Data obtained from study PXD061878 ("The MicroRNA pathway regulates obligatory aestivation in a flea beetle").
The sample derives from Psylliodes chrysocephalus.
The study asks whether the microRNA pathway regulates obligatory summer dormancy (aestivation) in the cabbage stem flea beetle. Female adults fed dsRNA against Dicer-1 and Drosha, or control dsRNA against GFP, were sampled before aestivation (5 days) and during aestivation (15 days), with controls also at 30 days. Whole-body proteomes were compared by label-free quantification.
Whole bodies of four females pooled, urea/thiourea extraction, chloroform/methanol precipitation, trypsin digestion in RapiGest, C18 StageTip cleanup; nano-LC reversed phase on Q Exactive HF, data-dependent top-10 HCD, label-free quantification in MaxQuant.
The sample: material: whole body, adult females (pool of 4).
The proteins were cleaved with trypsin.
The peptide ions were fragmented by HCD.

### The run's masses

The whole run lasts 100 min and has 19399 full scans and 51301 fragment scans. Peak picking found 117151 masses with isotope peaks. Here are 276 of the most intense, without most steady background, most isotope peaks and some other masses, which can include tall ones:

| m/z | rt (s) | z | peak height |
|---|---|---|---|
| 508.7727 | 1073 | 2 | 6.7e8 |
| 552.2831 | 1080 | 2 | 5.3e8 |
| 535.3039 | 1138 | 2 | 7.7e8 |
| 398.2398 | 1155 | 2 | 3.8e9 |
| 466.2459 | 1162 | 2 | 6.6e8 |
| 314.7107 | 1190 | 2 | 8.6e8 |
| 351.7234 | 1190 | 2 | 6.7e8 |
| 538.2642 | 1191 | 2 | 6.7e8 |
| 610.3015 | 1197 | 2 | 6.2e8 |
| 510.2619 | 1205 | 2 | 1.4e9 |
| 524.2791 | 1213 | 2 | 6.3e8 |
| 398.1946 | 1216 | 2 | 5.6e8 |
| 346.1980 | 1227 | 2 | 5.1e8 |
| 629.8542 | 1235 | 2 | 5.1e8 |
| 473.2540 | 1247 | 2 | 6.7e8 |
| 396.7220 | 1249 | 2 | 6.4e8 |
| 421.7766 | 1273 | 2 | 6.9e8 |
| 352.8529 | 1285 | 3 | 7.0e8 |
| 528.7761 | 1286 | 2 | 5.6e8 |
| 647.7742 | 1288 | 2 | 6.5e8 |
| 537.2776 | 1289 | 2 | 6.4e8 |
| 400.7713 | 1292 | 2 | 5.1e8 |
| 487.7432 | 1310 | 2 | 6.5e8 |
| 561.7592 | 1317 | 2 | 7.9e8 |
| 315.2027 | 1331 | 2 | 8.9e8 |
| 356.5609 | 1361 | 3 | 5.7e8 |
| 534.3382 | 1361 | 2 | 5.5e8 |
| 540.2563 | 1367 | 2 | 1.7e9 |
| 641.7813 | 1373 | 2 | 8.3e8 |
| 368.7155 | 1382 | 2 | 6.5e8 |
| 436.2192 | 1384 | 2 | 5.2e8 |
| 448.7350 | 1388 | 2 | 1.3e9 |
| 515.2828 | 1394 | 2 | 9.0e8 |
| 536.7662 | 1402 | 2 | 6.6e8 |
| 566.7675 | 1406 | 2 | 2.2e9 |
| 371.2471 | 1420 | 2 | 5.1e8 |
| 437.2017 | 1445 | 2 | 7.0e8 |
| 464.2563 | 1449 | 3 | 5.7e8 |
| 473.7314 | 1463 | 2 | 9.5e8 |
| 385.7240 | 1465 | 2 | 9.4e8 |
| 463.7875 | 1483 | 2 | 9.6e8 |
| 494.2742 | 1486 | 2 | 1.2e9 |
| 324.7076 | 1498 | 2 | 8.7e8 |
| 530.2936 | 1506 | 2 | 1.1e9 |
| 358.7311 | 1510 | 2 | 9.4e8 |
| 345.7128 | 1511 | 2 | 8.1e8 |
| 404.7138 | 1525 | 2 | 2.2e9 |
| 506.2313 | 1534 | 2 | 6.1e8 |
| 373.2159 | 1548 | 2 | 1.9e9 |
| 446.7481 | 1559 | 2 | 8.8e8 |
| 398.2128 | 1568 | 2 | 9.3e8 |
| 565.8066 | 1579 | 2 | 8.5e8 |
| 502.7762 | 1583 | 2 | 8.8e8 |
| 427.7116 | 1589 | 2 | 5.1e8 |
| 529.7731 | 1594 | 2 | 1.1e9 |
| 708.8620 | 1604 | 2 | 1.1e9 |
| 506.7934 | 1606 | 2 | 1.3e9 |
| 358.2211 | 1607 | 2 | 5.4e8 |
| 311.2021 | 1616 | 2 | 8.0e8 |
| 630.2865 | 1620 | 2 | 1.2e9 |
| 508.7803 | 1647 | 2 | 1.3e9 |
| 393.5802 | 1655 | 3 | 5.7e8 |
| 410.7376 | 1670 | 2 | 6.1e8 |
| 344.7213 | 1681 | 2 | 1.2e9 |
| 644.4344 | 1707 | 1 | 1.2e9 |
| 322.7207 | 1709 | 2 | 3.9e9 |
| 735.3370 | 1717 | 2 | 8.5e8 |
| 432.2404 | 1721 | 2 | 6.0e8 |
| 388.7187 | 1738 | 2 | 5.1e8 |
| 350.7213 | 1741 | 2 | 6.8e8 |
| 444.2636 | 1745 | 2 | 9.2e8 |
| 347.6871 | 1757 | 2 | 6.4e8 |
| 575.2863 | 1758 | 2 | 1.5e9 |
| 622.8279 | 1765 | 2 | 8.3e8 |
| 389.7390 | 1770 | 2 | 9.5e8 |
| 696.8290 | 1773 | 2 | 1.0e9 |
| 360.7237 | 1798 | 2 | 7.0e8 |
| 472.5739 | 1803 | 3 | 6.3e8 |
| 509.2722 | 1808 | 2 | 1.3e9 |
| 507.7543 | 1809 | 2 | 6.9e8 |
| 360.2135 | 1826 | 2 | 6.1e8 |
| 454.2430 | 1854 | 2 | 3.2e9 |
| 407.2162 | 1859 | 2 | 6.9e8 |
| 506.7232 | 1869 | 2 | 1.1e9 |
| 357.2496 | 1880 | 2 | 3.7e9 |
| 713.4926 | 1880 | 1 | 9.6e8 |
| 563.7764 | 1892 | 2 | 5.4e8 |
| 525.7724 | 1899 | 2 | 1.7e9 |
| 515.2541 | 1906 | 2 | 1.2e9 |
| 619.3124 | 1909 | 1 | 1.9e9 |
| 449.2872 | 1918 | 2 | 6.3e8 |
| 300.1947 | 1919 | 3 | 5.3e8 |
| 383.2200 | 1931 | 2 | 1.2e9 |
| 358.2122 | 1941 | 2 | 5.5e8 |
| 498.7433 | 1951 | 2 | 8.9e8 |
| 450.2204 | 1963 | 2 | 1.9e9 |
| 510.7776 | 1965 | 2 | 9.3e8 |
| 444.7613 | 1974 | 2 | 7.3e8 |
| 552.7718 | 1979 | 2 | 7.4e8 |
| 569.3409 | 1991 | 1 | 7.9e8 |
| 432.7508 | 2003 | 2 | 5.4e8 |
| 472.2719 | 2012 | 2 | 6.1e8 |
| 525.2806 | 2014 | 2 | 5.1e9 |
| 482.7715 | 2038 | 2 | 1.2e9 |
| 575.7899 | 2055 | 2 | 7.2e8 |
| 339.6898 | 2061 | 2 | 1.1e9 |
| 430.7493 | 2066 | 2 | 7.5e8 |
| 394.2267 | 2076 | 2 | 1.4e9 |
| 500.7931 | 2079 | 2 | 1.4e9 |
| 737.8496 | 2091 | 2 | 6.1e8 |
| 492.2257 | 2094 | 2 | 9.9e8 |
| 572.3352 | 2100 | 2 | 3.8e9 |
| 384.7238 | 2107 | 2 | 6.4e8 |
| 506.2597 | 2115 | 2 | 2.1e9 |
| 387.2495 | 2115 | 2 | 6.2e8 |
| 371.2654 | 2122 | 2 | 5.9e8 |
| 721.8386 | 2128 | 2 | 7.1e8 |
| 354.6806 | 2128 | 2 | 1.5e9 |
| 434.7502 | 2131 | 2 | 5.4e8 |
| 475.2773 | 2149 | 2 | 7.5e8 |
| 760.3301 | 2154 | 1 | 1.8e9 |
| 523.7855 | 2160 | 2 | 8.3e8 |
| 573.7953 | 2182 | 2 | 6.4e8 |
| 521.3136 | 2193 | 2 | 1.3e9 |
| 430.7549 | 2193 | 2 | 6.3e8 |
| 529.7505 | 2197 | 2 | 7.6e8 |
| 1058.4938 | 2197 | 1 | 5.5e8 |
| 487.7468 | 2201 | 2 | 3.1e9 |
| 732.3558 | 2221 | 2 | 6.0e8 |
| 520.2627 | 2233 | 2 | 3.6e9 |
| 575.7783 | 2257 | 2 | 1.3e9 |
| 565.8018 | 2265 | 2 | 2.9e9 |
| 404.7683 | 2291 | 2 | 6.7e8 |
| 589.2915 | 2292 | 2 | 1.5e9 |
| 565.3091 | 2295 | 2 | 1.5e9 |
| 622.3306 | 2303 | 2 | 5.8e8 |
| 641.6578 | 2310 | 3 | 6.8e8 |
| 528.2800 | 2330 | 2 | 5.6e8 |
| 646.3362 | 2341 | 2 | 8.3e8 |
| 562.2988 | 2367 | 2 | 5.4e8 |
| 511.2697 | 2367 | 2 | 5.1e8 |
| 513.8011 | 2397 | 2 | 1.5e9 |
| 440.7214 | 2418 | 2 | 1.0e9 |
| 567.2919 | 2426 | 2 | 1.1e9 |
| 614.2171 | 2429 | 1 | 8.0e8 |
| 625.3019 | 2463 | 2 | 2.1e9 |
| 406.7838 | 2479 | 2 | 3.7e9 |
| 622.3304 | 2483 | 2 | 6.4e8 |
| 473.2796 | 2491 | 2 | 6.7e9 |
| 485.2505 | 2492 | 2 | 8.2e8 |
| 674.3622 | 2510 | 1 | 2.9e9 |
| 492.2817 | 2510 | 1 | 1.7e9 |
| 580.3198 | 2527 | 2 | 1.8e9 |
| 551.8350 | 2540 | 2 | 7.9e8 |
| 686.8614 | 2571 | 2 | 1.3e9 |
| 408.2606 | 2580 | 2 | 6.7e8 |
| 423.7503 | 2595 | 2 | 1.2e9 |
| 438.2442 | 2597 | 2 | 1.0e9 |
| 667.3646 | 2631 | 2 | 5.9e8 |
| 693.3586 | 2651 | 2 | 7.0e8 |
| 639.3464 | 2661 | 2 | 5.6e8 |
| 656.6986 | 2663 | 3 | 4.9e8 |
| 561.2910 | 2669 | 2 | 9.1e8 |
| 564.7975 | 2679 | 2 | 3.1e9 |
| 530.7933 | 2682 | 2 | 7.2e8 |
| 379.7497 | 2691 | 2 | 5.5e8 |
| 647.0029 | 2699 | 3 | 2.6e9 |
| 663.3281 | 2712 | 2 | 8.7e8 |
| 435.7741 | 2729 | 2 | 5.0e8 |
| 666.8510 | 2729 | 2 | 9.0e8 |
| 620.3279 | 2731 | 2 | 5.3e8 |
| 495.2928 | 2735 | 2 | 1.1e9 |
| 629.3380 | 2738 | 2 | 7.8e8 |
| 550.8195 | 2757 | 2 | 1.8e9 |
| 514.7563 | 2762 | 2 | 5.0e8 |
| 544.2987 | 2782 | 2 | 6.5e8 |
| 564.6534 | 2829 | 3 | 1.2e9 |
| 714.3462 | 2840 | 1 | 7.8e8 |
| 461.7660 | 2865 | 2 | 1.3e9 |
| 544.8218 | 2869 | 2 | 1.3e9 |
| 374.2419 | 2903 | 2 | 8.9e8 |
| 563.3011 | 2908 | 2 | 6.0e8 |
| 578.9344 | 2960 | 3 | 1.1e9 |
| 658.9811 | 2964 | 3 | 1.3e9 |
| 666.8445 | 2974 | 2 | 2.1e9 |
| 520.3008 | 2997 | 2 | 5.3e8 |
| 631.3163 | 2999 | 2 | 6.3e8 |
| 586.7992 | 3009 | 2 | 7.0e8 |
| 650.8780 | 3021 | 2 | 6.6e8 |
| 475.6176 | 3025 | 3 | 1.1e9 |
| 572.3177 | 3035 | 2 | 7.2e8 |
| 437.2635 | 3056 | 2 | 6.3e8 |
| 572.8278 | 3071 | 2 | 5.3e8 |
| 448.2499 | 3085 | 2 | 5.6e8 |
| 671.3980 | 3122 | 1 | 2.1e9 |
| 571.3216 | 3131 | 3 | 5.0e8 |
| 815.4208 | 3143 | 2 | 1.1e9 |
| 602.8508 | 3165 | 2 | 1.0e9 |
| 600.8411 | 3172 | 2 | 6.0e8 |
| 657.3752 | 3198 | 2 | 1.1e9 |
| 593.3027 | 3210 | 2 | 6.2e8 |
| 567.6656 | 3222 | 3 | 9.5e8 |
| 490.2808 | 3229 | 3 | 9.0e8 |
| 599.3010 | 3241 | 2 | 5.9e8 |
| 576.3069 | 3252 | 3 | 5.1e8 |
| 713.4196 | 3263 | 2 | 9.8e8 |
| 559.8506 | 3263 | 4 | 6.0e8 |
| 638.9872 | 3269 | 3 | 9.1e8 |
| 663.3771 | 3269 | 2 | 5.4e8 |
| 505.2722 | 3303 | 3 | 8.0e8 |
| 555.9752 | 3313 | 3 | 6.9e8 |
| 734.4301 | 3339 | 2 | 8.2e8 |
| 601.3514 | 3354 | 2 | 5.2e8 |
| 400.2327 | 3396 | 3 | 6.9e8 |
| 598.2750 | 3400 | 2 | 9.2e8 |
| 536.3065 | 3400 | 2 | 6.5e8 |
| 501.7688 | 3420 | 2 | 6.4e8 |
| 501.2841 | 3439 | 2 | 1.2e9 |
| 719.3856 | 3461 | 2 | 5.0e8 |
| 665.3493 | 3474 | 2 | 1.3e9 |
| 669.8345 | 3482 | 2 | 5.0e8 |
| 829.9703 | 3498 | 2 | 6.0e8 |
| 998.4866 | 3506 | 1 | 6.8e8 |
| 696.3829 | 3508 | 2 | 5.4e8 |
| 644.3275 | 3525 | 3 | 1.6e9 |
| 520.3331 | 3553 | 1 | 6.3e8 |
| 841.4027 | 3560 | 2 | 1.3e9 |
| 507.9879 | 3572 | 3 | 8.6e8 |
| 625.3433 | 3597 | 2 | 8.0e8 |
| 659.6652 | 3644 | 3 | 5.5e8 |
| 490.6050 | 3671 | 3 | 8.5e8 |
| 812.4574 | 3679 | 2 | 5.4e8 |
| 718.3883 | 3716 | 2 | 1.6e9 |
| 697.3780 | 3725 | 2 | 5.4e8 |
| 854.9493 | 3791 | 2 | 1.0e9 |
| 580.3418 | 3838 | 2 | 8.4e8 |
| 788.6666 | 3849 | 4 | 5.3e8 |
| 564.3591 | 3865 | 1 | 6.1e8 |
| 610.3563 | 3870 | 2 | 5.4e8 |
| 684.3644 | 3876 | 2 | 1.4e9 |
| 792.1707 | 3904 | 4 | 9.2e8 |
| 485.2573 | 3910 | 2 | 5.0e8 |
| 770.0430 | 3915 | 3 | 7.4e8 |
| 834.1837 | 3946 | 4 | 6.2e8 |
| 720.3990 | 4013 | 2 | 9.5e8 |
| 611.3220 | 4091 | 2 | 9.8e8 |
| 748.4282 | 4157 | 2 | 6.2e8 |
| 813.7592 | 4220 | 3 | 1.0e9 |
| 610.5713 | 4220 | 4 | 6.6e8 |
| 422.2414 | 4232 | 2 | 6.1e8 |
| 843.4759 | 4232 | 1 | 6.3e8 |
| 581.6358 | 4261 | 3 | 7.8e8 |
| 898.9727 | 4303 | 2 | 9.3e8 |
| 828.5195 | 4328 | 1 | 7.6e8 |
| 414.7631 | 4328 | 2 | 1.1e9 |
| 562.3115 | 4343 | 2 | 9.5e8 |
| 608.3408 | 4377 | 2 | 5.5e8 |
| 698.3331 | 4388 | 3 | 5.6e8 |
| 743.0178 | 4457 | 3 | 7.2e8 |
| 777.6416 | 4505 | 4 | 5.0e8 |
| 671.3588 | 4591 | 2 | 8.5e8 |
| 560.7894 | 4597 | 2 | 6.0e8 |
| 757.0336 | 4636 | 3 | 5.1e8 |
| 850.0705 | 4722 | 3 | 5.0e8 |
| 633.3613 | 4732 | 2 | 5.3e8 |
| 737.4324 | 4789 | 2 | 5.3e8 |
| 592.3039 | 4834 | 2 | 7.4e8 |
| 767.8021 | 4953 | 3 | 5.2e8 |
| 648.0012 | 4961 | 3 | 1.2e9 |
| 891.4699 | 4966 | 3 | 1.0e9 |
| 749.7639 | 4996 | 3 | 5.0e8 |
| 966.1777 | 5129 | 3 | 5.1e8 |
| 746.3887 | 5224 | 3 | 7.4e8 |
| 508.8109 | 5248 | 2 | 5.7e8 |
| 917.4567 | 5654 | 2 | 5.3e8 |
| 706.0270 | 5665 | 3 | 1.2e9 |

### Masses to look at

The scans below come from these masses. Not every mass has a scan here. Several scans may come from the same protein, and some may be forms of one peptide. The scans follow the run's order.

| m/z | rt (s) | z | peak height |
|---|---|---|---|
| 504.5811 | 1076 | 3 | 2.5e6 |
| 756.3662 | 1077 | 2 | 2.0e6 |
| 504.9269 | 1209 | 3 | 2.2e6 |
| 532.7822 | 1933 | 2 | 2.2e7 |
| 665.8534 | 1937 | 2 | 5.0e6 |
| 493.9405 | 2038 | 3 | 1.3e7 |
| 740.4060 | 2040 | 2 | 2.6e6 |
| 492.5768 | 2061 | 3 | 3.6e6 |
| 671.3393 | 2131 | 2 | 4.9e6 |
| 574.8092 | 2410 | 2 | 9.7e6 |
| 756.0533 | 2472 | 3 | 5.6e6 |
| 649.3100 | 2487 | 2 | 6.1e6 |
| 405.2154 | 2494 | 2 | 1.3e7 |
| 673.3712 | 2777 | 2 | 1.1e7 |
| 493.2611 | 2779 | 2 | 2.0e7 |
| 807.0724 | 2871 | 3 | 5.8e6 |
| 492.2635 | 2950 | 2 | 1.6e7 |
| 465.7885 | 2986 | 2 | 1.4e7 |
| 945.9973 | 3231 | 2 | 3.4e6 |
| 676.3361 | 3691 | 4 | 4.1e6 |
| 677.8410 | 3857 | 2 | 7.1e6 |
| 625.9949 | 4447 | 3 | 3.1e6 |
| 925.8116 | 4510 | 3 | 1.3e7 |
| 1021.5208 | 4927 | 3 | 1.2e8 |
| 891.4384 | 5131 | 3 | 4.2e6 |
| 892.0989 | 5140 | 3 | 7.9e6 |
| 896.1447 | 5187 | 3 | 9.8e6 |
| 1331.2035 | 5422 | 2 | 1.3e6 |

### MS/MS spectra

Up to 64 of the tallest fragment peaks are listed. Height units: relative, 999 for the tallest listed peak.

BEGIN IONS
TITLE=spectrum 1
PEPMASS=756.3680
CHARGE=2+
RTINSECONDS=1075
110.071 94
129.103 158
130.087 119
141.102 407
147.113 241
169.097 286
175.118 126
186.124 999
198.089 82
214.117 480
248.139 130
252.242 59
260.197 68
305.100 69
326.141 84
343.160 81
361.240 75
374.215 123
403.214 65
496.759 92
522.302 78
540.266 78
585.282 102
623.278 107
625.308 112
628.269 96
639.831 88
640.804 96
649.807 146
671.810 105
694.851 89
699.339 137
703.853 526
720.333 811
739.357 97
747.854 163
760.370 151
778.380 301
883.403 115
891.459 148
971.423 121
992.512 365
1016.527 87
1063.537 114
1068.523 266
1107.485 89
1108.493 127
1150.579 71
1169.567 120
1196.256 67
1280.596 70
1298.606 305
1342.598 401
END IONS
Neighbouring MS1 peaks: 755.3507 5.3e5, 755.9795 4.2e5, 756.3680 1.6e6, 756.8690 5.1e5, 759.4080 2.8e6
Possible peptides: {"NVETGKDYDETLK": "fairly high"}
Protein: Prolyl endopeptidase (PSYICH_LOCUS4274, A0A9P0CJ77)
Peak assignments:
y1: 147.113
y2: 260.197
y3: 361.240
y7: 883.403
y9: 1068.523
y10: 1169.567
y10++: 585.282
y11: 1298.606
y11++: 649.807
y12++: 699.339
b2: 214.117
b3: 343.160
y1-H2O: 129.103
y1-NH3: 130.087
y11-H2O: 1280.596
y11-H2O++: 640.804
a2: 186.124
p-NH3++: 747.854

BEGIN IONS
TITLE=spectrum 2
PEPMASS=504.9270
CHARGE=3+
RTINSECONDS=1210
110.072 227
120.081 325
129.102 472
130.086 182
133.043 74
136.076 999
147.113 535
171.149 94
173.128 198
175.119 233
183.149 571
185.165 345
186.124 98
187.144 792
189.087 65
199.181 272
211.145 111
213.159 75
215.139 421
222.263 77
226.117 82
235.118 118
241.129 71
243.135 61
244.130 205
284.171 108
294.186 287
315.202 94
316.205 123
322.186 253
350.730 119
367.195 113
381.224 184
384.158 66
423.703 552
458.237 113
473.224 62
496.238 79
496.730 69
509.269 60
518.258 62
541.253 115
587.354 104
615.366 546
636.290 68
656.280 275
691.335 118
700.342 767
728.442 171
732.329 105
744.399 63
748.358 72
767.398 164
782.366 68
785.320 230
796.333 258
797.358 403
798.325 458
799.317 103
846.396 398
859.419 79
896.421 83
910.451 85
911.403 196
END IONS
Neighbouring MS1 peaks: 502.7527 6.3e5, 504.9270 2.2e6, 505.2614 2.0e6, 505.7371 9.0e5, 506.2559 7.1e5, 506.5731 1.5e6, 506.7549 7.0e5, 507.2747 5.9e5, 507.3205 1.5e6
Possible peptides: {"ITRPFLEDC[Carbamidomethyl]PHK": "high"}
Protein: Prolyl endopeptidase (PSYICH_LOCUS4274, A0A9P0CJ77)
Peak assignments:
y1: 147.113
y2: 284.171
y3: 381.224
y4: 541.253
y5: 656.280
y6: 785.320
y11++: 700.342
b2: 215.139
b3++: 186.124
b5: 615.366
b6: 728.442
y1-H2O: 129.102
y1-NH3: 130.086
y6-H2O++: 384.158
y11-H2O++: 691.335
a2: 187.144
imm. H: 110.072
imm. F: 120.081
imm. C(cam): 133.043

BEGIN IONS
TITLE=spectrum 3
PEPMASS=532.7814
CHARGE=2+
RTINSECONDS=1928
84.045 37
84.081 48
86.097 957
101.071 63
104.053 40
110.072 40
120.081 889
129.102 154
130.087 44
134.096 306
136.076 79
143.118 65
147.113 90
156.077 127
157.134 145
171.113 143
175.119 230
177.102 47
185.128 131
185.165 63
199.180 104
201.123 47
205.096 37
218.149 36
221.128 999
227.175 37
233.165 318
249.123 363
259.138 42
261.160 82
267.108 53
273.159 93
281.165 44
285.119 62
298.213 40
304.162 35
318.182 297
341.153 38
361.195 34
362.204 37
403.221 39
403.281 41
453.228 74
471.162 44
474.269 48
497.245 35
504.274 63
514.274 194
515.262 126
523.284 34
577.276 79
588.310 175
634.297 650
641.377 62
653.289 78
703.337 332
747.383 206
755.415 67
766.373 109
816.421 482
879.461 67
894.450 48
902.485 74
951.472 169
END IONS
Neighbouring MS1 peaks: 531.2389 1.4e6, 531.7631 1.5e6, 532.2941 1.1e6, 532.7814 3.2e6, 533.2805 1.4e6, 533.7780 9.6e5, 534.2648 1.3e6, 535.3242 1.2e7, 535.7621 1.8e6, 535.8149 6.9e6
Possible peptides: {"IGFIGGGNMAK": "high"}
Protein: Pyrroline-5-carboxylate reductase (PSYICH_LOCUS10584, A0A9P0GH33)
Peak assignments:
y1: 147.113
y2: 218.149
y6: 577.276
y7: 634.297
y8: 747.383
y9: 894.450
y10: 951.472
b2: 171.113
b3: 318.182
y1-H2O: 129.102
y1-NH3: 130.087
y2-NH3: 201.123
a2: 143.118
imm. K-NH3: 84.081
imm. L/I: 86.097
imm. M: 104.053
imm. F: 120.081

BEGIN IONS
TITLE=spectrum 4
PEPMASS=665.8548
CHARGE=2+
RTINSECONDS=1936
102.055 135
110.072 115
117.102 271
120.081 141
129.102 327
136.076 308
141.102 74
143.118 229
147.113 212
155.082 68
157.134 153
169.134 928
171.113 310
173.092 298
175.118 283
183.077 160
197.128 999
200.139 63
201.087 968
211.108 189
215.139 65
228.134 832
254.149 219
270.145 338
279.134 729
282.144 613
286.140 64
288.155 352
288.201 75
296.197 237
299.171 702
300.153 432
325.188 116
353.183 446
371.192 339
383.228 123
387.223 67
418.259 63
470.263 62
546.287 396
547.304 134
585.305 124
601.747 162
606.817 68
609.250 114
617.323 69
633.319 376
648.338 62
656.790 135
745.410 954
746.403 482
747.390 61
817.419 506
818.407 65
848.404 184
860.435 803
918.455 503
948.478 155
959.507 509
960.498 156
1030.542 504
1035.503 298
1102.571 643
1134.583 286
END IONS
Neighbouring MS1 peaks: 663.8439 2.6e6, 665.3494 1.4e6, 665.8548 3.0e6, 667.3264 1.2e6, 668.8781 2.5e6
Possible peptides: {"PVVSMAISPTNSK": "high"}
Protein: Elongation factor G, mitochondrial (PSYICH_LOCUS13301, A0A9P0DBA2)
Peak assignments:
y1: 147.113
y5: 546.287
y6: 633.319
y7: 746.403
y9: 948.478
y10: 1035.503
y11: 1134.583
y12++: 617.323
b2: 197.128
b3: 296.197
b4: 383.228
b6: 585.305
y1-H2O: 129.102
a2: 169.134
int(SPT): 286.140

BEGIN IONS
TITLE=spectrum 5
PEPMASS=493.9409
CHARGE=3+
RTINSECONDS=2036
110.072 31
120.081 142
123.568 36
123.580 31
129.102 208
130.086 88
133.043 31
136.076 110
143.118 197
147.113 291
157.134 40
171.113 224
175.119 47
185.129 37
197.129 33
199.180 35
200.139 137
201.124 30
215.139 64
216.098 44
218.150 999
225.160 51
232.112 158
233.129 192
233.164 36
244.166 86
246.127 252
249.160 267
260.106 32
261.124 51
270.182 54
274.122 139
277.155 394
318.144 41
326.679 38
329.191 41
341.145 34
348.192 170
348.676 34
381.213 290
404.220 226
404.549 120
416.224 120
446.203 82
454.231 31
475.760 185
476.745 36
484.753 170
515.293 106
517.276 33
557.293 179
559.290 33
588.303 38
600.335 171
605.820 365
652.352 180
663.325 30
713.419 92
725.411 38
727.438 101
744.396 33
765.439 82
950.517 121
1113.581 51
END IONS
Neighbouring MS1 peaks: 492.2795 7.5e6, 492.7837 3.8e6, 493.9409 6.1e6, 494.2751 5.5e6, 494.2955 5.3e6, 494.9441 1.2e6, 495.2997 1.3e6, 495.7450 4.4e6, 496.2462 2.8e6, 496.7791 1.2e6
Possible peptides: {"GLVPYGQIHVSGPR": "high"}
Protein: Pyrroline-5-carboxylate reductase (PSYICH_LOCUS10584, A0A9P0GH33)
Peak assignments:
y1: 175.119
y3: 329.191
y4: 416.224
y5: 515.293
y6: 652.352
y6++: 326.679
y7: 765.439
y9: 950.517
y9++: 475.760
y10: 1113.581
y10++: 557.293
y11++: 605.820
b2: 171.113
b3: 270.182
a2: 143.118
int(PYG): 318.144
int(PYGQ): 446.203
int(PYGQI): 559.290
imm. H: 110.072
imm. Y: 136.076

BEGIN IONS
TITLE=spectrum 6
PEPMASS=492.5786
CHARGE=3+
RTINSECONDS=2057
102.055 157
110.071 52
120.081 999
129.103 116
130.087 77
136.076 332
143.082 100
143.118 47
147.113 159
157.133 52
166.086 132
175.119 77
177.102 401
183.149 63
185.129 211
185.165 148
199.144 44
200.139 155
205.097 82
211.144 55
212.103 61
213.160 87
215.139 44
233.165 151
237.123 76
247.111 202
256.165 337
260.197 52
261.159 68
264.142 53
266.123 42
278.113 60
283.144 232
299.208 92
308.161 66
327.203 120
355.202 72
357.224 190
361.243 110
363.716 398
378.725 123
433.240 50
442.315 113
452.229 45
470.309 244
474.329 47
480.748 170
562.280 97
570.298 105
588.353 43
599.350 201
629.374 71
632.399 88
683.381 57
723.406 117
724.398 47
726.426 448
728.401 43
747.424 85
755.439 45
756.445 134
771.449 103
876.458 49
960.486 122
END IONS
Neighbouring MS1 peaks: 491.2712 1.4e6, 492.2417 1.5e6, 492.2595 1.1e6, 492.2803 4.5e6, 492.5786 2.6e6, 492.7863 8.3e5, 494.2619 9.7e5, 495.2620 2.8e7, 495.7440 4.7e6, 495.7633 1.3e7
Possible peptides: {"GFFYGGYLHQTGK at M+1": "fairly high"}
Protein: Prolyl endopeptidase (PSYICH_LOCUS4274, A0A9P0CJ77)
Peak assignments:
y1: 147.113
y4: 433.240
y5: 570.298
y6: 683.381
y9: 960.486
y9++: 480.748
y10++: 562.280
b2: 205.097
y1-H2O: 129.103
y1-NH3: 130.087
a2: 177.102
int(YGG): 278.113
imm. H: 110.071
imm. F: 120.081
imm. Y: 136.076

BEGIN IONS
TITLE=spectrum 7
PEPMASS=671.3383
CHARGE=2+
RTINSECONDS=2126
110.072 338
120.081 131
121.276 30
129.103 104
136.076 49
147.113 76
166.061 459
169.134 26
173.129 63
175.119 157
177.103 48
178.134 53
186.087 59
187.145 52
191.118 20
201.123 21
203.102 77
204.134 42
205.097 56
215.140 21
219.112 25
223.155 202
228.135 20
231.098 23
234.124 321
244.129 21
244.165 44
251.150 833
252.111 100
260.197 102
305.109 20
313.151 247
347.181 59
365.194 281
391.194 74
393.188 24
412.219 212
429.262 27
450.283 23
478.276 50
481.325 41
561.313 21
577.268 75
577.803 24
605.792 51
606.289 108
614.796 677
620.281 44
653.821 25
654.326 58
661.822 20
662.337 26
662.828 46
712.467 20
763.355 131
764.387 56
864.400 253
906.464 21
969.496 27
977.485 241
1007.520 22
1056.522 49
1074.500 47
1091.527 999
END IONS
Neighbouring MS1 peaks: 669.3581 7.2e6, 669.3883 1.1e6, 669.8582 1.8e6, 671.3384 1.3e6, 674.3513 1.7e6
Possible peptides: {"IHNLTWWSER": "high"}
Protein: Pyrroline-5-carboxylate reductase (PSYICH_LOCUS10584, A0A9P0GH33)
Peak assignments:
y1: 175.119
y3: 391.194
y4: 577.268
y5: 763.355
y6: 864.400
y7: 977.485
y8: 1091.527
y9++: 614.796
b2: 251.150
b3: 365.194
b4: 478.276
y8-NH3: 1074.500
y9-H2O++: 605.792
y9-NH3++: 606.289
b3-H2O: 347.181
b5-H2O: 561.313
a2: 223.155
a4: 450.283
p-H2O++: 662.337
p-NH3++: 662.828
int(LT-CO): 187.145
int(LT): 215.140
int(NL): 228.135
int(HN): 252.111
imm. H: 110.072

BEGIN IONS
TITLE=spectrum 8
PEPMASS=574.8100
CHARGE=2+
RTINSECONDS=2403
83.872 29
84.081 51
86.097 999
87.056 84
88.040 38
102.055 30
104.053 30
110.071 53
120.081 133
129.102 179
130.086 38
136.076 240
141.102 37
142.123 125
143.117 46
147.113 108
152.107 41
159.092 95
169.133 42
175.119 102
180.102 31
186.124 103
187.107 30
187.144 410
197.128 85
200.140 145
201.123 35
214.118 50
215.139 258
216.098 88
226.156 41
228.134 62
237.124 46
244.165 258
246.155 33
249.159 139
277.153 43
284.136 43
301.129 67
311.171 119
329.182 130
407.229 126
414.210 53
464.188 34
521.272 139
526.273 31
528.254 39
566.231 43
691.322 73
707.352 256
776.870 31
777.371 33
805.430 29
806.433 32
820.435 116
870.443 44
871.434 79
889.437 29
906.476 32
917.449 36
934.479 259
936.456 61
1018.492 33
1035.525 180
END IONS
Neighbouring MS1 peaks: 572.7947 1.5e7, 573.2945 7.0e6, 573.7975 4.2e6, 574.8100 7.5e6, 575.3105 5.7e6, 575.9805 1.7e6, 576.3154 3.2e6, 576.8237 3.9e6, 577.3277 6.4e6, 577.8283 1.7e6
Possible peptides: {"ITNLWNYPK": "high"}
Protein: Prolyl endopeptidase (PSYICH_LOCUS4274, A0A9P0CJ77)
Peak assignments:
y1: 147.113
y2: 244.165
y3: 407.229
y4: 521.272
y5: 707.352
y6: 820.435
y7: 934.479
y8: 1035.525
b2: 215.139
b3: 329.182
y1-H2O: 129.102
y1-NH3: 130.086
y2-H2O: 226.156
y7-NH3: 917.449
y8-NH3: 1018.492
b2-H2O: 197.128
b3-H2O: 311.171
a2: 187.144
int(NL-CO): 200.140
int(TN): 216.098
int(NL): 228.134
int(WN): 301.129
int(NLW): 414.210
int(NLWN): 528.254
imm. K-NH3: 84.081
imm. L/I: 86.097
imm. N: 87.056
imm. Y: 136.076
imm. W: 159.092

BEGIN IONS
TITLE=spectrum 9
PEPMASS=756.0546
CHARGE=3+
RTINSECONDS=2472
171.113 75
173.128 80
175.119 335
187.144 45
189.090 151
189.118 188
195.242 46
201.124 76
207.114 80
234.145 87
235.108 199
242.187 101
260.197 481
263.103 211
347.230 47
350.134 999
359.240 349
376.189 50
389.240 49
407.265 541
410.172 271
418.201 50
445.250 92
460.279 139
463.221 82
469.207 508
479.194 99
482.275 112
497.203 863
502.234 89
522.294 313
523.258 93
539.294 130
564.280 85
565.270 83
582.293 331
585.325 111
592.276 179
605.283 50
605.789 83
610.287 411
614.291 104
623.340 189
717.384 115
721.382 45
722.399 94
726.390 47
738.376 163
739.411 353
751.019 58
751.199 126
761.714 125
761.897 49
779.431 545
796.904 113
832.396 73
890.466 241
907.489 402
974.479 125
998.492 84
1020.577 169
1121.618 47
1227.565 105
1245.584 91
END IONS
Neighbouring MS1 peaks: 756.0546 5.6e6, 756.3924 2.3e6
Possible peptides: {"LKDEVC[Carbamidomethyl]SPGGTTIQGVYALEK at M+1": "high"}
Protein: Pyrroline-5-carboxylate reductase (PSYICH_LOCUS10584, A0A9P0GH33)
Peak assignments:
y3: 389.240
y4: 460.279
y5: 623.340
y6: 722.399
y7: 779.431
y8: 907.489
y9: 1020.577
y10: 1121.618
y14++: 717.384
y17++: 890.466
b2: 242.187
b5: 585.325
b7: 832.396
b12: 1245.584
y8-H2O++: 445.250
b12-H2O: 1227.565
b12-H2O++: 614.291

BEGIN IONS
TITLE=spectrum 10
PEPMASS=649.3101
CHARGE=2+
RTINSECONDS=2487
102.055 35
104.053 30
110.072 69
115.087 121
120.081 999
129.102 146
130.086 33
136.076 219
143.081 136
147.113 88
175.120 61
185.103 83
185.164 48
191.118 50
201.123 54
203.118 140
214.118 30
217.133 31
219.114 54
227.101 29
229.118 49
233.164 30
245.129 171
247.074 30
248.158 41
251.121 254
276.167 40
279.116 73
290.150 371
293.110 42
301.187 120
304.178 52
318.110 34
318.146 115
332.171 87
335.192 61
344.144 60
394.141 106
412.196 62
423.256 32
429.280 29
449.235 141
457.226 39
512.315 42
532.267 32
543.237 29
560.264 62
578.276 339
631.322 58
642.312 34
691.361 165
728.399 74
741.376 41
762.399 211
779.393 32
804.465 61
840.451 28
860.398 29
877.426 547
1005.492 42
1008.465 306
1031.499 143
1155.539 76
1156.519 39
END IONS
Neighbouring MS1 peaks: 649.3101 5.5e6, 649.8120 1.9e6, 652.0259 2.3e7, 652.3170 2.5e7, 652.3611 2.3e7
Possible peptides: {"AAFMDAIENSTK": "high"}
Protein: Pyrroline-5-carboxylate reductase (PSYICH_LOCUS10584, A0A9P0GH33)
Peak assignments:
y1: 147.113
y2: 248.158
y3: 335.192
y4: 449.235
y5: 578.276
y6: 691.361
y7: 762.399
y8: 877.426
y9: 1008.465
y10: 1155.539
b2: 143.081
b3: 290.150
y1-H2O: 129.102
y1-NH3: 130.086
y5-H2O: 560.264
y8-NH3: 860.398
a2: 115.087
int(AF-CO): 191.118
int(AF): 219.114
int(MD): 247.074
int(FM-CO): 251.121
int(FM): 279.116
int(MDA): 318.110
int(FMD): 394.141
imm. E: 102.055
imm. M: 104.053
imm. F: 120.081

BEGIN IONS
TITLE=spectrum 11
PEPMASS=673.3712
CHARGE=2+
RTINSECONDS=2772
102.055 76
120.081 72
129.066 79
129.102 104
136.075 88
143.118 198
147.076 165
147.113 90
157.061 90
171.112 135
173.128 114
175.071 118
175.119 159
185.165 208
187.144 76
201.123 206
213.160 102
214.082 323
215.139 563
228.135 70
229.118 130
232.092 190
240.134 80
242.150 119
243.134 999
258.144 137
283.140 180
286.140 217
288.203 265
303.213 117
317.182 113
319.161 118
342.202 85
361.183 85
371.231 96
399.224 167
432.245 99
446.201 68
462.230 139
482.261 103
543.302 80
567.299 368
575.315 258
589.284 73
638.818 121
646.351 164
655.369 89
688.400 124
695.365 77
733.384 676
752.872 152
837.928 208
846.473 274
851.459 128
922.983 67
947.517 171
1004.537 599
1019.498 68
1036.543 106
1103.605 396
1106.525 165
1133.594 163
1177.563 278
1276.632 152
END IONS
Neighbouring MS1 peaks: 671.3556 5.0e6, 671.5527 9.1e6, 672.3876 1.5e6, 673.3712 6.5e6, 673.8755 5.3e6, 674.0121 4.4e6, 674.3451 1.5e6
Possible peptides: {"LEVGTISAITGER": "high"}
Protein: Prolyl endopeptidase (PSYICH_LOCUS4274, A0A9P0CJ77)
Peak assignments:
y1: 175.119
y3: 361.183
y4: 462.230
y5: 575.315
y6: 646.351
y7: 733.384
y8: 846.473
y9: 947.517
y10: 1004.537
y11: 1103.605
b2: 243.134
b3: 342.202
b4: 399.224
y11-H2O++: 543.302
b5-H2O: 482.261
a2: 215.139
a4: 371.231
int(IS-CO): 173.128
int(IS): 201.123
int(EV): 229.118
int(VGT-H2O): 240.134
int(VGT): 258.144
int(EVG): 286.140
imm. E: 102.055

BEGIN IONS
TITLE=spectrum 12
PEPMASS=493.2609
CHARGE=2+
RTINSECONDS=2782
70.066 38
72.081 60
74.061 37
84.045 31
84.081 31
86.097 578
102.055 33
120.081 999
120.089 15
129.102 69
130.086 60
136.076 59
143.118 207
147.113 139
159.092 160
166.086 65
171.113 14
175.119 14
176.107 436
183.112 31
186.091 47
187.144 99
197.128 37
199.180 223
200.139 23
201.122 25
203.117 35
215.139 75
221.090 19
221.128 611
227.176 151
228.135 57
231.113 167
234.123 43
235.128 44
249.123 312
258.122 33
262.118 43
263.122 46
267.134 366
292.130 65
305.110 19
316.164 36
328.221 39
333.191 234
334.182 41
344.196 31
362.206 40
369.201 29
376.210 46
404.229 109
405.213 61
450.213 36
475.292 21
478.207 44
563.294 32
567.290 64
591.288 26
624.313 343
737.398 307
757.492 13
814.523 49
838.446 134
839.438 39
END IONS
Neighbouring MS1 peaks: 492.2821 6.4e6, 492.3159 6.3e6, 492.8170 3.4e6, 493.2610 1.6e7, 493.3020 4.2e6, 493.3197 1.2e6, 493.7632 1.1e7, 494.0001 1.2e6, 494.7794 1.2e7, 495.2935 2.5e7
Possible peptides: {"FTIGYAWK": "high"}
Protein: Prolyl endopeptidase (PSYICH_LOCUS4274, A0A9P0CJ77)
Peak assignments:
y1: 147.113
y2: 333.191
y3: 404.229
y4: 567.290
y5: 624.313
y6: 737.398
y6++: 369.201
y7: 838.446
b2: 249.123
b3: 362.206
y1-H2O: 129.102
y1-NH3: 130.086
y2-NH3: 316.164
b2-H2O: 231.113
b3-H2O: 344.196
a2: 221.128
int(IG-CO): 143.118
int(IG): 171.113
int(TI-CO): 187.144
int(TI-H2O): 197.128
int(TI): 215.139
int(GY): 221.090
int(AW): 258.122
int(GYA): 292.130
int(IGYA): 405.213
int(GYAW): 478.207
imm. T: 74.061
imm. K-NH3: 84.081
imm. L/I: 86.097
imm. F: 120.081
imm. Y: 136.076
imm. W: 159.092

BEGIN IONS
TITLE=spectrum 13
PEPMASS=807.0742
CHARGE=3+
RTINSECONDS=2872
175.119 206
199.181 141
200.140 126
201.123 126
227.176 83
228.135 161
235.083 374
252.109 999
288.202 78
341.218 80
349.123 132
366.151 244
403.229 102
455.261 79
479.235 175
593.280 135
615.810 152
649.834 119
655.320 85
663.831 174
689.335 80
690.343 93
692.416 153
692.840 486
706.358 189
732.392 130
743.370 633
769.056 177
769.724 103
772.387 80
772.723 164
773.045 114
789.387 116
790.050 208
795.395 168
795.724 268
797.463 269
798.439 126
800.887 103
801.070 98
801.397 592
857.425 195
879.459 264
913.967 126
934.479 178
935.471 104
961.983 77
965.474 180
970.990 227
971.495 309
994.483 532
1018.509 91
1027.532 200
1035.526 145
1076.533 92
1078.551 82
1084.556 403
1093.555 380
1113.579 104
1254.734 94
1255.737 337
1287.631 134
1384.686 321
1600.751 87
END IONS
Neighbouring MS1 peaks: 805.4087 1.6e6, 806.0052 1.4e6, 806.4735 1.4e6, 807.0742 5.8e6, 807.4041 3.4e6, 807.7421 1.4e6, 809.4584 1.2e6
Possible peptides: {"NHNINIIDTPGHVDFTVEVER": "high"}
Protein: Elongation factor G, mitochondrial (PSYICH_LOCUS13301, A0A9P0DBA2)
Peak assignments:
y1: 175.119
y3: 403.229
y6: 732.392
y7: 879.459
y8: 994.483
y9: 1093.555
y10++: 615.810
y11: 1287.631
y12: 1384.686
y12++: 692.840
y13++: 743.370
y14: 1600.751
y14++: 800.887
y15++: 857.425
y16++: 913.967
y17++: 970.990
y18++: 1027.532
y19++: 1084.556
y20+++: 769.056
b2: 252.109
b3: 366.151
b4: 479.235
b5: 593.280
b6: 706.358
b8: 934.479
b9: 1035.526
b12++: 663.831
y9-NH3: 1076.533
y17-H2O++: 961.983
b2-NH3: 235.083
b3-NH3: 349.123
b6-NH3: 689.335
b12-NH3++: 655.320
b17-H2O++: 935.471
p-H2O+++: 801.070
p-NH3+++: 801.397
int(II-CO): 199.181
int(NI-CO): 200.140
int(TV): 201.123
int(II): 227.176
int(NI): 228.135
int(INI): 341.218
int(NINI): 455.261
y17++ iso1: 971.495

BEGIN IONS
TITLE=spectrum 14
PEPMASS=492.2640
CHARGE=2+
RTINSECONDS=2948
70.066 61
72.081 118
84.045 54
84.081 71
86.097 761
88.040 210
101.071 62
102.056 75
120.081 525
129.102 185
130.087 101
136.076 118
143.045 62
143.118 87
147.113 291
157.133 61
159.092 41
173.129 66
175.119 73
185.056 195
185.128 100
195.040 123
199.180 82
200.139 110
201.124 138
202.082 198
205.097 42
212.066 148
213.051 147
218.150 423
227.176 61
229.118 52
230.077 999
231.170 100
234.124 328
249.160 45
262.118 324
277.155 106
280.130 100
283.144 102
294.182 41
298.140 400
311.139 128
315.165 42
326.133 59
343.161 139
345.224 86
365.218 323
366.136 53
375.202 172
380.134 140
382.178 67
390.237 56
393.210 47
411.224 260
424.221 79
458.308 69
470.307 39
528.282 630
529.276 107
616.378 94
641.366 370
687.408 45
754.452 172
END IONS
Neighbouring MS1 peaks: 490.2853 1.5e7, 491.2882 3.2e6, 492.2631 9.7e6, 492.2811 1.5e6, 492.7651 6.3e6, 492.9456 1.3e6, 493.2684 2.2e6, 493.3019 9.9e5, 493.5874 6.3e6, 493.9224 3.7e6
Possible peptides: {"DNLLYFAK": "high"}
Protein: Prolyl endopeptidase (PSYICH_LOCUS4274, A0A9P0CJ77)
Peak assignments:
y1: 147.113
y2: 218.150
y3: 365.218
y4: 528.282
y5: 641.366
y6: 754.452
b2: 230.077
b3: 343.161
y1-H2O: 129.102
y1-NH3: 130.087
y2-H2O: 200.139
y2-NH3: 201.124
b2-H2O: 212.066
b2-NH3: 213.051
b3-NH3: 326.133
a1: 88.040
a2: 202.082
a3: 315.165
int(LL-CO): 199.180
int(LL): 227.176
int(LY-CO): 249.160
int(LY): 277.155
int(YF-CO): 283.144
int(YF): 311.139
int(YFA): 382.178
int(LLY): 390.237
int(LYF): 424.221
imm. K-NH3: 84.081
imm. L/I: 86.097
imm. F: 120.081
imm. Y: 136.076

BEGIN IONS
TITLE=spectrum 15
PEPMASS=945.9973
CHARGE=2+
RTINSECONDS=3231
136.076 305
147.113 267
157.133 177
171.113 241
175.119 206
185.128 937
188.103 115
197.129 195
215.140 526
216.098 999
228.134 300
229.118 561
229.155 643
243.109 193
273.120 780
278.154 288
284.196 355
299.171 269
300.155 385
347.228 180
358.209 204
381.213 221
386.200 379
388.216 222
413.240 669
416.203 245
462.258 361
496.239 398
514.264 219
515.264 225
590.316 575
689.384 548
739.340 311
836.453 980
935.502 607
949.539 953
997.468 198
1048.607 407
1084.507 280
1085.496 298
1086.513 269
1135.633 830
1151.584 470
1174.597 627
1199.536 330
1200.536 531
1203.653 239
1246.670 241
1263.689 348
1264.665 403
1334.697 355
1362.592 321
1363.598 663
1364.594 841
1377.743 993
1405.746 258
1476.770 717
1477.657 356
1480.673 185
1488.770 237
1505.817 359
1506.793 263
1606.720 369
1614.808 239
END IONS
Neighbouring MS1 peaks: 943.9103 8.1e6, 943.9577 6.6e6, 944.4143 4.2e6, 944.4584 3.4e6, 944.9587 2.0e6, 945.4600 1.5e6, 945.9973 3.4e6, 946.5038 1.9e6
Possible peptides: {"NTGLQNQSVIFVQDSLK": "high"}
Protein: Prolyl endopeptidase (PSYICH_LOCUS4274, A0A9P0CJ77)
Peak assignments:
y1: 147.113
y3: 347.228
y4: 462.258
y5: 590.316
y6: 689.384
y7: 836.453
y8: 949.539
y9: 1048.607
y10: 1135.633
y11: 1263.689
y12: 1377.743
y13: 1505.817
b2: 216.098
b3: 273.120
b4: 386.200
b5: 514.264
y11-NH3: 1246.670
y13-NH3: 1488.770
b7-NH3: 739.340
a2: 188.103
a4: 358.209
int(GLQ): 299.171

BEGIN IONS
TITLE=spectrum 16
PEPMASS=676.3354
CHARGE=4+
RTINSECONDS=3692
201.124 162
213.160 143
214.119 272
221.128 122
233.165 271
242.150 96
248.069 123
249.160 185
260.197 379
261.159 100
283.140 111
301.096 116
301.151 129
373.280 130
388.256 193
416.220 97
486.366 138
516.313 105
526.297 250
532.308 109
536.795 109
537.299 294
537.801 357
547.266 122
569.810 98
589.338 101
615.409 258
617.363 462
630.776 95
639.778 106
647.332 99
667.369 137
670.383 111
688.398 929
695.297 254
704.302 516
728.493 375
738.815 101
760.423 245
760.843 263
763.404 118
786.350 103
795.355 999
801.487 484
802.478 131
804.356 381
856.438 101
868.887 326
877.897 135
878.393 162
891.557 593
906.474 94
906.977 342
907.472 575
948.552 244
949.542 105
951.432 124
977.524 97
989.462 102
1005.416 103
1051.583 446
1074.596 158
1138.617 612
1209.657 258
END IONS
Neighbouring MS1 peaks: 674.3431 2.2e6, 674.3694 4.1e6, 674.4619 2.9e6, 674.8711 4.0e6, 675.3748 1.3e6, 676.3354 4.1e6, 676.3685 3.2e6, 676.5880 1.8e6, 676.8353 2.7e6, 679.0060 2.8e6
Possible peptides: {"LQDGAHHMVDSSELSFFLATQGAIK": "high"}
Protein: Elongation factor G, mitochondrial (PSYICH_LOCUS13301, A0A9P0DBA2)
Peak assignments:
y2: 260.197
y4: 388.256
y5: 516.313
y6: 617.363
y7: 688.398
y8: 801.487
y9: 948.552
y17++: 906.977
b2: 242.150
b9: 989.462
b12++: 639.778
b13++: 704.302
b14++: 760.843
b15++: 804.356
b16++: 877.897
b17++: 951.432
y7-H2O: 670.383
b12-H2O++: 630.776
b13-H2O++: 695.297
b15-H2O++: 795.355
b16-H2O++: 868.887
int(LS): 201.124
int(FL-CO): 233.165
int(FL): 261.159
int(ATQ-H2O): 283.140
int(ATQ): 301.151
b16++ iso1: 878.393
y17++ iso1: 907.472

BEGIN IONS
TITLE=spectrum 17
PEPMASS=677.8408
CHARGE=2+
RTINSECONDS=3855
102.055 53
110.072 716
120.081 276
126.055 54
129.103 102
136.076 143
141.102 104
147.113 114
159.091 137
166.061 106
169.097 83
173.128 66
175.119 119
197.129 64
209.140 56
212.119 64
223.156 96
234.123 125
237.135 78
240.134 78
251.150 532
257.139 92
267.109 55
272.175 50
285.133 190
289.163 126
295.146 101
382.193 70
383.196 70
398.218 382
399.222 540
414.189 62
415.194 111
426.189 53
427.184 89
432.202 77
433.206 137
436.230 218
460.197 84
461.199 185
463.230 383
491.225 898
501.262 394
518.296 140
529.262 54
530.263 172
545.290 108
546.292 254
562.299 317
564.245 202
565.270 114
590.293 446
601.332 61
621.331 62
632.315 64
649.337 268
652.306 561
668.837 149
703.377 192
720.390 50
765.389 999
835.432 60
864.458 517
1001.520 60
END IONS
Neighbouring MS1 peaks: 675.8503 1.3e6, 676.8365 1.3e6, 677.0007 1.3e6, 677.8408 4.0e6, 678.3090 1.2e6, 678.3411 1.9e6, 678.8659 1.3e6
Possible peptides: {"[Gln->pyro-Glu]-QLEHVLSEFGGR": "high"}
Protein: Pyrroline-5-carboxylate reductase (PSYICH_LOCUS10584, A0A9P0GH33)
Peak assignments:
y1: 175.119
y3: 289.163
y4: 436.230
y5: 565.270
y6: 652.306
y7: 765.389
y7++: 383.196
y8: 864.458
y9: 1001.520
y9++: 501.262
b4: 491.225
b5: 590.293
b6: 703.377
a2: 197.129
a4: 463.230
a5: 562.299
p-H2O++: 668.837
int(HV-CO): 209.140
int(HV): 237.135
int(EH): 267.109
imm. E: 102.055
imm. H: 110.072
imm. F: 120.081

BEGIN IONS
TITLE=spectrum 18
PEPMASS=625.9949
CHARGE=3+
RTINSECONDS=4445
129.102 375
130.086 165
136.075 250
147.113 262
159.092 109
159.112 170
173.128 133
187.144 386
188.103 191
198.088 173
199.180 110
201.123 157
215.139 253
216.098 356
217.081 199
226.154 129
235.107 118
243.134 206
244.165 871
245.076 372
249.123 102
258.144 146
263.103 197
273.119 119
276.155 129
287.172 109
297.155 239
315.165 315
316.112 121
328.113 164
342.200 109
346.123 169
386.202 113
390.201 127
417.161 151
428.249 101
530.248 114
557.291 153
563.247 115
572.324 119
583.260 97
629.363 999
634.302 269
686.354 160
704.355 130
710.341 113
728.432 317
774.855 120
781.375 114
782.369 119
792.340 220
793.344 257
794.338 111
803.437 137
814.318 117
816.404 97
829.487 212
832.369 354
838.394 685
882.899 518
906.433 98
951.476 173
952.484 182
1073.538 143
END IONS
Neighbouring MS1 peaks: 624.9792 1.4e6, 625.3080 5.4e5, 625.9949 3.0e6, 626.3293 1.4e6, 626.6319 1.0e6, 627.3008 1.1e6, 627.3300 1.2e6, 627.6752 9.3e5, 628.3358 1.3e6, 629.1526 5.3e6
Possible peptides: {"NTVLEFVDETVGTNIPK": "high"}
Protein: Elongation factor G, mitochondrial (PSYICH_LOCUS13301, A0A9P0DBA2)
Peak assignments:
y1: 147.113
y2: 244.165
y6: 629.363
y7: 728.432
y8: 829.487
y10: 1073.538
b2: 216.098
b3: 315.165
b4: 428.249
b5: 557.291
b6: 704.355
b7: 803.437
y1-H2O: 129.102
y1-NH3: 130.086
y2-H2O: 226.154
b2-H2O: 198.088
b3-H2O: 297.155
b6-H2O: 686.354
a2: 188.103
a3: 287.172
int(TVG): 258.144
int(GTN): 273.119
int(DET-H2O): 328.113
int(VLE): 342.200
int(DET): 346.123
int(GTNI): 386.202
int(LEF): 390.201

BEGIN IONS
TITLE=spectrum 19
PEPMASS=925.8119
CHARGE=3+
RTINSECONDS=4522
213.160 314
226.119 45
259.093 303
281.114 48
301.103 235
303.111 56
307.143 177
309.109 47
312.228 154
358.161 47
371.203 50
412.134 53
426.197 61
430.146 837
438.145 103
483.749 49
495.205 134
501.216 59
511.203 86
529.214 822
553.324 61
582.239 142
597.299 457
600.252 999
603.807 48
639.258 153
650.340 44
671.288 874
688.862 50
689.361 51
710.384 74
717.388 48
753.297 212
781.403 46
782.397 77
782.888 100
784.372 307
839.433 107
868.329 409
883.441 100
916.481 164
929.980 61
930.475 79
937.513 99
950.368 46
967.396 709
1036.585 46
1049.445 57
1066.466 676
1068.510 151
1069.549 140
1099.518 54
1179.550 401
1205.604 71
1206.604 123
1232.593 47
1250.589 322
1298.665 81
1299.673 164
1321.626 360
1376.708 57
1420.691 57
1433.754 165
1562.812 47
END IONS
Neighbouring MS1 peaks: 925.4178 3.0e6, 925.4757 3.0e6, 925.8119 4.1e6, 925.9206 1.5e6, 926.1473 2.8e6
Possible peptides: {"IVVIDFDNPQAEPNWVNLIPEHSK at M+1": "fairly high"}
Protein: Prolyl endopeptidase (PSYICH_LOCUS4274, A0A9P0CJ77)
Peak assignments:
y3: 371.203
y5: 597.299
y6: 710.384
y8: 937.513
y9: 1036.585
y12: 1433.754
y12++: 717.388
y13: 1562.812
y16++: 929.980
b2: 213.160
b3: 312.228
b8: 916.481
y16++ iso1: 930.475

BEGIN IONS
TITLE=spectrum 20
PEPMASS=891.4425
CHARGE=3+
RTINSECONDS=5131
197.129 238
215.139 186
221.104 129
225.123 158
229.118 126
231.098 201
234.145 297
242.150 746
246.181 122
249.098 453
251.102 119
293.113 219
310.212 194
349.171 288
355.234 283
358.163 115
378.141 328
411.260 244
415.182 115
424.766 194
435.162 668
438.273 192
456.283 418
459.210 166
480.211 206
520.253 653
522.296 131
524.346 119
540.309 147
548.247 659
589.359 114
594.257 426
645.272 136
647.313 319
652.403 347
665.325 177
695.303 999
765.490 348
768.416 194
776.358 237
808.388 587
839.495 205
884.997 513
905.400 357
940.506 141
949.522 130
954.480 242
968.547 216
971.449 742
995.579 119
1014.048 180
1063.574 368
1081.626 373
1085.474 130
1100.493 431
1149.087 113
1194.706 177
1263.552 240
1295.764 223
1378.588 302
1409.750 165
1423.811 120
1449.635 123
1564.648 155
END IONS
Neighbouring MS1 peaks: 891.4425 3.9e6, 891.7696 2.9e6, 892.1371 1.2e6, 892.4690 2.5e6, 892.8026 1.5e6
Possible peptides: {"LQLTPVITELDADYEYITNMDSK": "high"}
Protein: Prolyl endopeptidase (PSYICH_LOCUS4274, A0A9P0CJ77)
Peak assignments:
y2: 234.145
y3: 349.171
y4: 480.211
y5: 594.257
y6: 695.303
y7: 808.388
y8: 971.449
y9: 1100.493
y10: 1263.552
y11: 1378.588
y12: 1449.635
y13: 1564.648
b2: 242.150
b3: 355.234
b4: 456.283
b6: 652.403
b7: 765.490
b9: 995.579
b13: 1409.750
b2-NH3: 225.123
b4-H2O: 438.273
int(PV): 197.129
int(LT): 215.139
int(LD): 229.118
int(TE): 231.098
int(YE): 293.113
int(PVI): 310.212
int(ELD): 358.163
int(LTPV): 411.260
int(LDAD): 415.182
int(TELD): 459.210

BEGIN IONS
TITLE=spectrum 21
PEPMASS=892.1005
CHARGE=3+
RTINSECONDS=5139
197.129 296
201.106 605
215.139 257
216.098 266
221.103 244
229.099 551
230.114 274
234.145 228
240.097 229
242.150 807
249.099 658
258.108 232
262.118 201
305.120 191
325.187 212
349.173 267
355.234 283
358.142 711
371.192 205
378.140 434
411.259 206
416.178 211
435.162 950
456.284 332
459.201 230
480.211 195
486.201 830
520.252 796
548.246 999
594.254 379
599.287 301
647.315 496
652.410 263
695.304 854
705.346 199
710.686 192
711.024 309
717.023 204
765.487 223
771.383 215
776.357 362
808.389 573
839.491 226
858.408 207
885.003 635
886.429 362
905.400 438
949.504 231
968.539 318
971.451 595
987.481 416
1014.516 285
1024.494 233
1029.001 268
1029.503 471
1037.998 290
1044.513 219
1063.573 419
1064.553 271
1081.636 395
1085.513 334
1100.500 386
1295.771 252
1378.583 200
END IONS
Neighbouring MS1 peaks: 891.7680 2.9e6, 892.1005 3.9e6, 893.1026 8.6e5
Possible peptides: {"LQLTPVITELDADYEYITNMDSK at M+2": "fairly high"}
Protein: Prolyl endopeptidase (PSYICH_LOCUS4274, A0A9P0CJ77)
Peak assignments:
y2: 234.145
y3: 349.173
y4: 480.211
y5: 594.254
y6: 695.304
y7: 808.389
y8: 971.451
y9: 1100.500
y11: 1378.583
b2: 242.150
b3: 355.234
b4: 456.284
b6: 652.410
b7: 765.487
int(LTPV): 411.259

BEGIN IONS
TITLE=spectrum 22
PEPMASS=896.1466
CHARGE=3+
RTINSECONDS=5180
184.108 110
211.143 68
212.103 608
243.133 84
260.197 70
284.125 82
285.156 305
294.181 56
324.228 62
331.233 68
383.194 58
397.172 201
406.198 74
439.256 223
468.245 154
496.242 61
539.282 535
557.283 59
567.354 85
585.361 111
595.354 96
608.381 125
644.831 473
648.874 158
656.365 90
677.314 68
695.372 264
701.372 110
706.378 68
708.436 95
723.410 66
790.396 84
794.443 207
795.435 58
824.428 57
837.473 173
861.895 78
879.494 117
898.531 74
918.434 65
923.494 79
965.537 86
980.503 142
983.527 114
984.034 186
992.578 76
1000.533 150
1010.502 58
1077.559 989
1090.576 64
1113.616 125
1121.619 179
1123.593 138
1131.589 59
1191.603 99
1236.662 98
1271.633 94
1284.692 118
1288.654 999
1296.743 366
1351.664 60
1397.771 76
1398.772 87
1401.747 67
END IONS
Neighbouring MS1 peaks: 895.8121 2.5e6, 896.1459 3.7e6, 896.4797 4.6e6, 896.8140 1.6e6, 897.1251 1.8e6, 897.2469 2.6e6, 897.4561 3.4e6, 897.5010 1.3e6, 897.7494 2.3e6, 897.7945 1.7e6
Possible peptides: {"GVQPLLDGVLEYLPNPGEVSNYALK at M+1": "high"}
Protein: Elongation factor G, mitochondrial (PSYICH_LOCUS13301, A0A9P0DBA2)
Peak assignments:
y2: 260.197
y3: 331.233
y6: 695.372
y7: 794.443
y9: 980.503
y10: 1077.559
y10++: 539.282
y11: 1191.603
y12: 1288.654
y12++: 644.831
y13: 1401.747
y13++: 701.372
b3: 285.156
b6: 608.381
b7: 723.410
b9: 879.494
b10: 992.578
b11: 1121.619
b12: 1284.692
b13: 1397.771
y12-NH3: 1271.633
b7-NH3: 706.378
int(PN-CO): 184.108
int(PL): 211.143
int(PN): 212.103
int(LE): 243.133
int(PGE): 284.125
int(PLL): 324.228
int(PGEV): 383.194
int(LEY): 406.198
int(PLLD): 439.256
b13 iso1: 1398.772

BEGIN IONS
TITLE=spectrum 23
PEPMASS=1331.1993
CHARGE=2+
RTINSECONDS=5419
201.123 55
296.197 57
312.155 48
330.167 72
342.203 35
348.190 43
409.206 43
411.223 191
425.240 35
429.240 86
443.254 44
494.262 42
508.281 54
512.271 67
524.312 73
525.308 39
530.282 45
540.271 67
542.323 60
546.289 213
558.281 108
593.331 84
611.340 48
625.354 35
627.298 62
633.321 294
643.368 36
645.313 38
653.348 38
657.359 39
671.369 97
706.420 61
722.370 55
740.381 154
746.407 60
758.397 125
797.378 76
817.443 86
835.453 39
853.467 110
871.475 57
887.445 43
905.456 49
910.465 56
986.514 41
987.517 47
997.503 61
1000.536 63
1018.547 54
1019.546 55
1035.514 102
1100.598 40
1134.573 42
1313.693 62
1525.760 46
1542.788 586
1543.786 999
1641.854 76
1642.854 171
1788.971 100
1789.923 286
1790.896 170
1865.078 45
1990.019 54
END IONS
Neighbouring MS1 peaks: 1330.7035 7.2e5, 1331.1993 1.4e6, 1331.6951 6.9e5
Possible peptides: {"LDLSLESIFVPDPVVSMAISPTNSK at M+2": "high"}
Protein: Elongation factor G, mitochondrial (PSYICH_LOCUS13301, A0A9P0DBA2)
Peak assignments:
y3: 348.190
y5: 546.289
y6: 633.321
y7: 746.407
y8: 817.443
y10: 1035.514
y15: 1542.788
y16: 1641.854
b3: 342.203
b4: 429.240
b5: 542.323
b6: 671.369
b7: 758.397
b8: 871.475
b9: 1018.547
y15-NH3: 1525.760
y19-NH3++: 986.514
b4-H2O: 411.223
b5-H2O: 524.312
b6-H2O: 653.348
b7-H2O: 740.381
b8-H2O: 853.467
b9-H2O: 1000.536
a2: 201.123
a6: 643.368
int(PVV): 296.197
int(VPD): 312.155
int(SLE): 330.167
int(VPDP): 409.206
int(LSLE): 443.254
int(PDPVV): 508.281
b9 iso1: 1019.546
y15 iso1: 1543.786
y16 iso1: 1642.854

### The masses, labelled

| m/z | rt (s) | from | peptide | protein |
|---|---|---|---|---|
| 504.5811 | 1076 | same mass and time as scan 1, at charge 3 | NVETGKDYDETLK | Prolyl endopeptidase (A0A9P0CJ77) |
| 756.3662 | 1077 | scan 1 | NVETGKDYDETLK | Prolyl endopeptidase (A0A9P0CJ77) |
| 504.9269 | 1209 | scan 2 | ITRPFLEDC[Carbamidomethyl]PHK | Prolyl endopeptidase (A0A9P0CJ77) |
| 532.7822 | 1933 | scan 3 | IGFIGGGNMAK | Pyrroline-5-carboxylate reductase (A0A9P0GH33) |
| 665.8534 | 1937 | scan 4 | PVVSMAISPTNSK | Elongation factor G, mitochondrial (A0A9P0DBA2) |
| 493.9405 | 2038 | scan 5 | GLVPYGQIHVSGPR | Pyrroline-5-carboxylate reductase (A0A9P0GH33) |
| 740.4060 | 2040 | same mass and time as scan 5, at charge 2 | GLVPYGQIHVSGPR | Pyrroline-5-carboxylate reductase (A0A9P0GH33) |
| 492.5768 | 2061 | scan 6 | GFFYGGYLHQTGK at M+1 | Prolyl endopeptidase (A0A9P0CJ77) |
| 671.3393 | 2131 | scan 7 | IHNLTWWSER | Pyrroline-5-carboxylate reductase (A0A9P0GH33) |
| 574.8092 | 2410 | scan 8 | ITNLWNYPK | Prolyl endopeptidase (A0A9P0CJ77) |
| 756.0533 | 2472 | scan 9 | LKDEVC[Carbamidomethyl]SPGGTTIQGVYALEK at M+1 | Pyrroline-5-carboxylate reductase (A0A9P0GH33) |
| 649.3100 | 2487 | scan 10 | AAFMDAIENSTK | Pyrroline-5-carboxylate reductase (A0A9P0GH33) |
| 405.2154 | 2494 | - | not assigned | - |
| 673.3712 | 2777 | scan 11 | LEVGTISAITGER | Prolyl endopeptidase (A0A9P0CJ77) |
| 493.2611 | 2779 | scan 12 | FTIGYAWK | Prolyl endopeptidase (A0A9P0CJ77) |
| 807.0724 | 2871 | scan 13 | NHNINIIDTPGHVDFTVEVER | Elongation factor G, mitochondrial (A0A9P0DBA2) |
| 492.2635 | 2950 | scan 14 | DNLLYFAK | Prolyl endopeptidase (A0A9P0CJ77) |
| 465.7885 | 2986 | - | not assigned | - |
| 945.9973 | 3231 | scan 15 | NTGLQNQSVIFVQDSLK | Prolyl endopeptidase (A0A9P0CJ77) |
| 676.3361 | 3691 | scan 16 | LQDGAHHMVDSSELSFFLATQGAIK | Elongation factor G, mitochondrial (A0A9P0DBA2) |
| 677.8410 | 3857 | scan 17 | [Gln->pyro-Glu]-QLEHVLSEFGGR | Pyrroline-5-carboxylate reductase (A0A9P0GH33) |
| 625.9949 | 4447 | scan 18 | NTVLEFVDETVGTNIPK | Elongation factor G, mitochondrial (A0A9P0DBA2) |
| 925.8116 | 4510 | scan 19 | IVVIDFDNPQAEPNWVNLIPEHSK at M+1 | Prolyl endopeptidase (A0A9P0CJ77) |
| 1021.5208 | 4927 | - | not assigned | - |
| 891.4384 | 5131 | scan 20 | LQLTPVITELDADYEYITNMDSK | Prolyl endopeptidase (A0A9P0CJ77) |
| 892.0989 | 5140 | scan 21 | LQLTPVITELDADYEYITNMDSK at M+2 | Prolyl endopeptidase (A0A9P0CJ77) |
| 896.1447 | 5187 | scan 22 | GVQPLLDGVLEYLPNPGEVSNYALK at M+1 | Elongation factor G, mitochondrial (A0A9P0DBA2) |
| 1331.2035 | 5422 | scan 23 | LDLSLESIFVPDPVVSMAISPTNSK at M+2 | Elongation factor G, mitochondrial (A0A9P0DBA2) |

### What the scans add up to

- Scans 1, 2, 6, 8, 11, 12, 14, 15, 19, 20 and 21: 10 peptides of Prolyl endopeptidase (PSYICH_LOCUS4274, A0A9P0CJ77). These scans cover residues 66-77, 84-92, 108-124, 174-186, 201-213, 273-280, 291-313, 327-350, 392-404 and 604-611 of its 725 residues.
- Scans 3, 5, 7, 9, 10 and 17: 6 peptides of Pyrroline-5-carboxylate reductase (PSYICH_LOCUS10584, A0A9P0GH33). These scans cover residues 14-24, 34-57, 115-126, 237-257 and 262-273 of its 282 residues.
- Scans 4, 13, 16, 18, 22 and 23: 6 peptides of Elongation factor G, mitochondrial (PSYICH_LOCUS13301, A0A9P0DBA2). These scans cover residues 106-126, 298-322, 428-452, 555-571 and 602-626 of its 743 residues.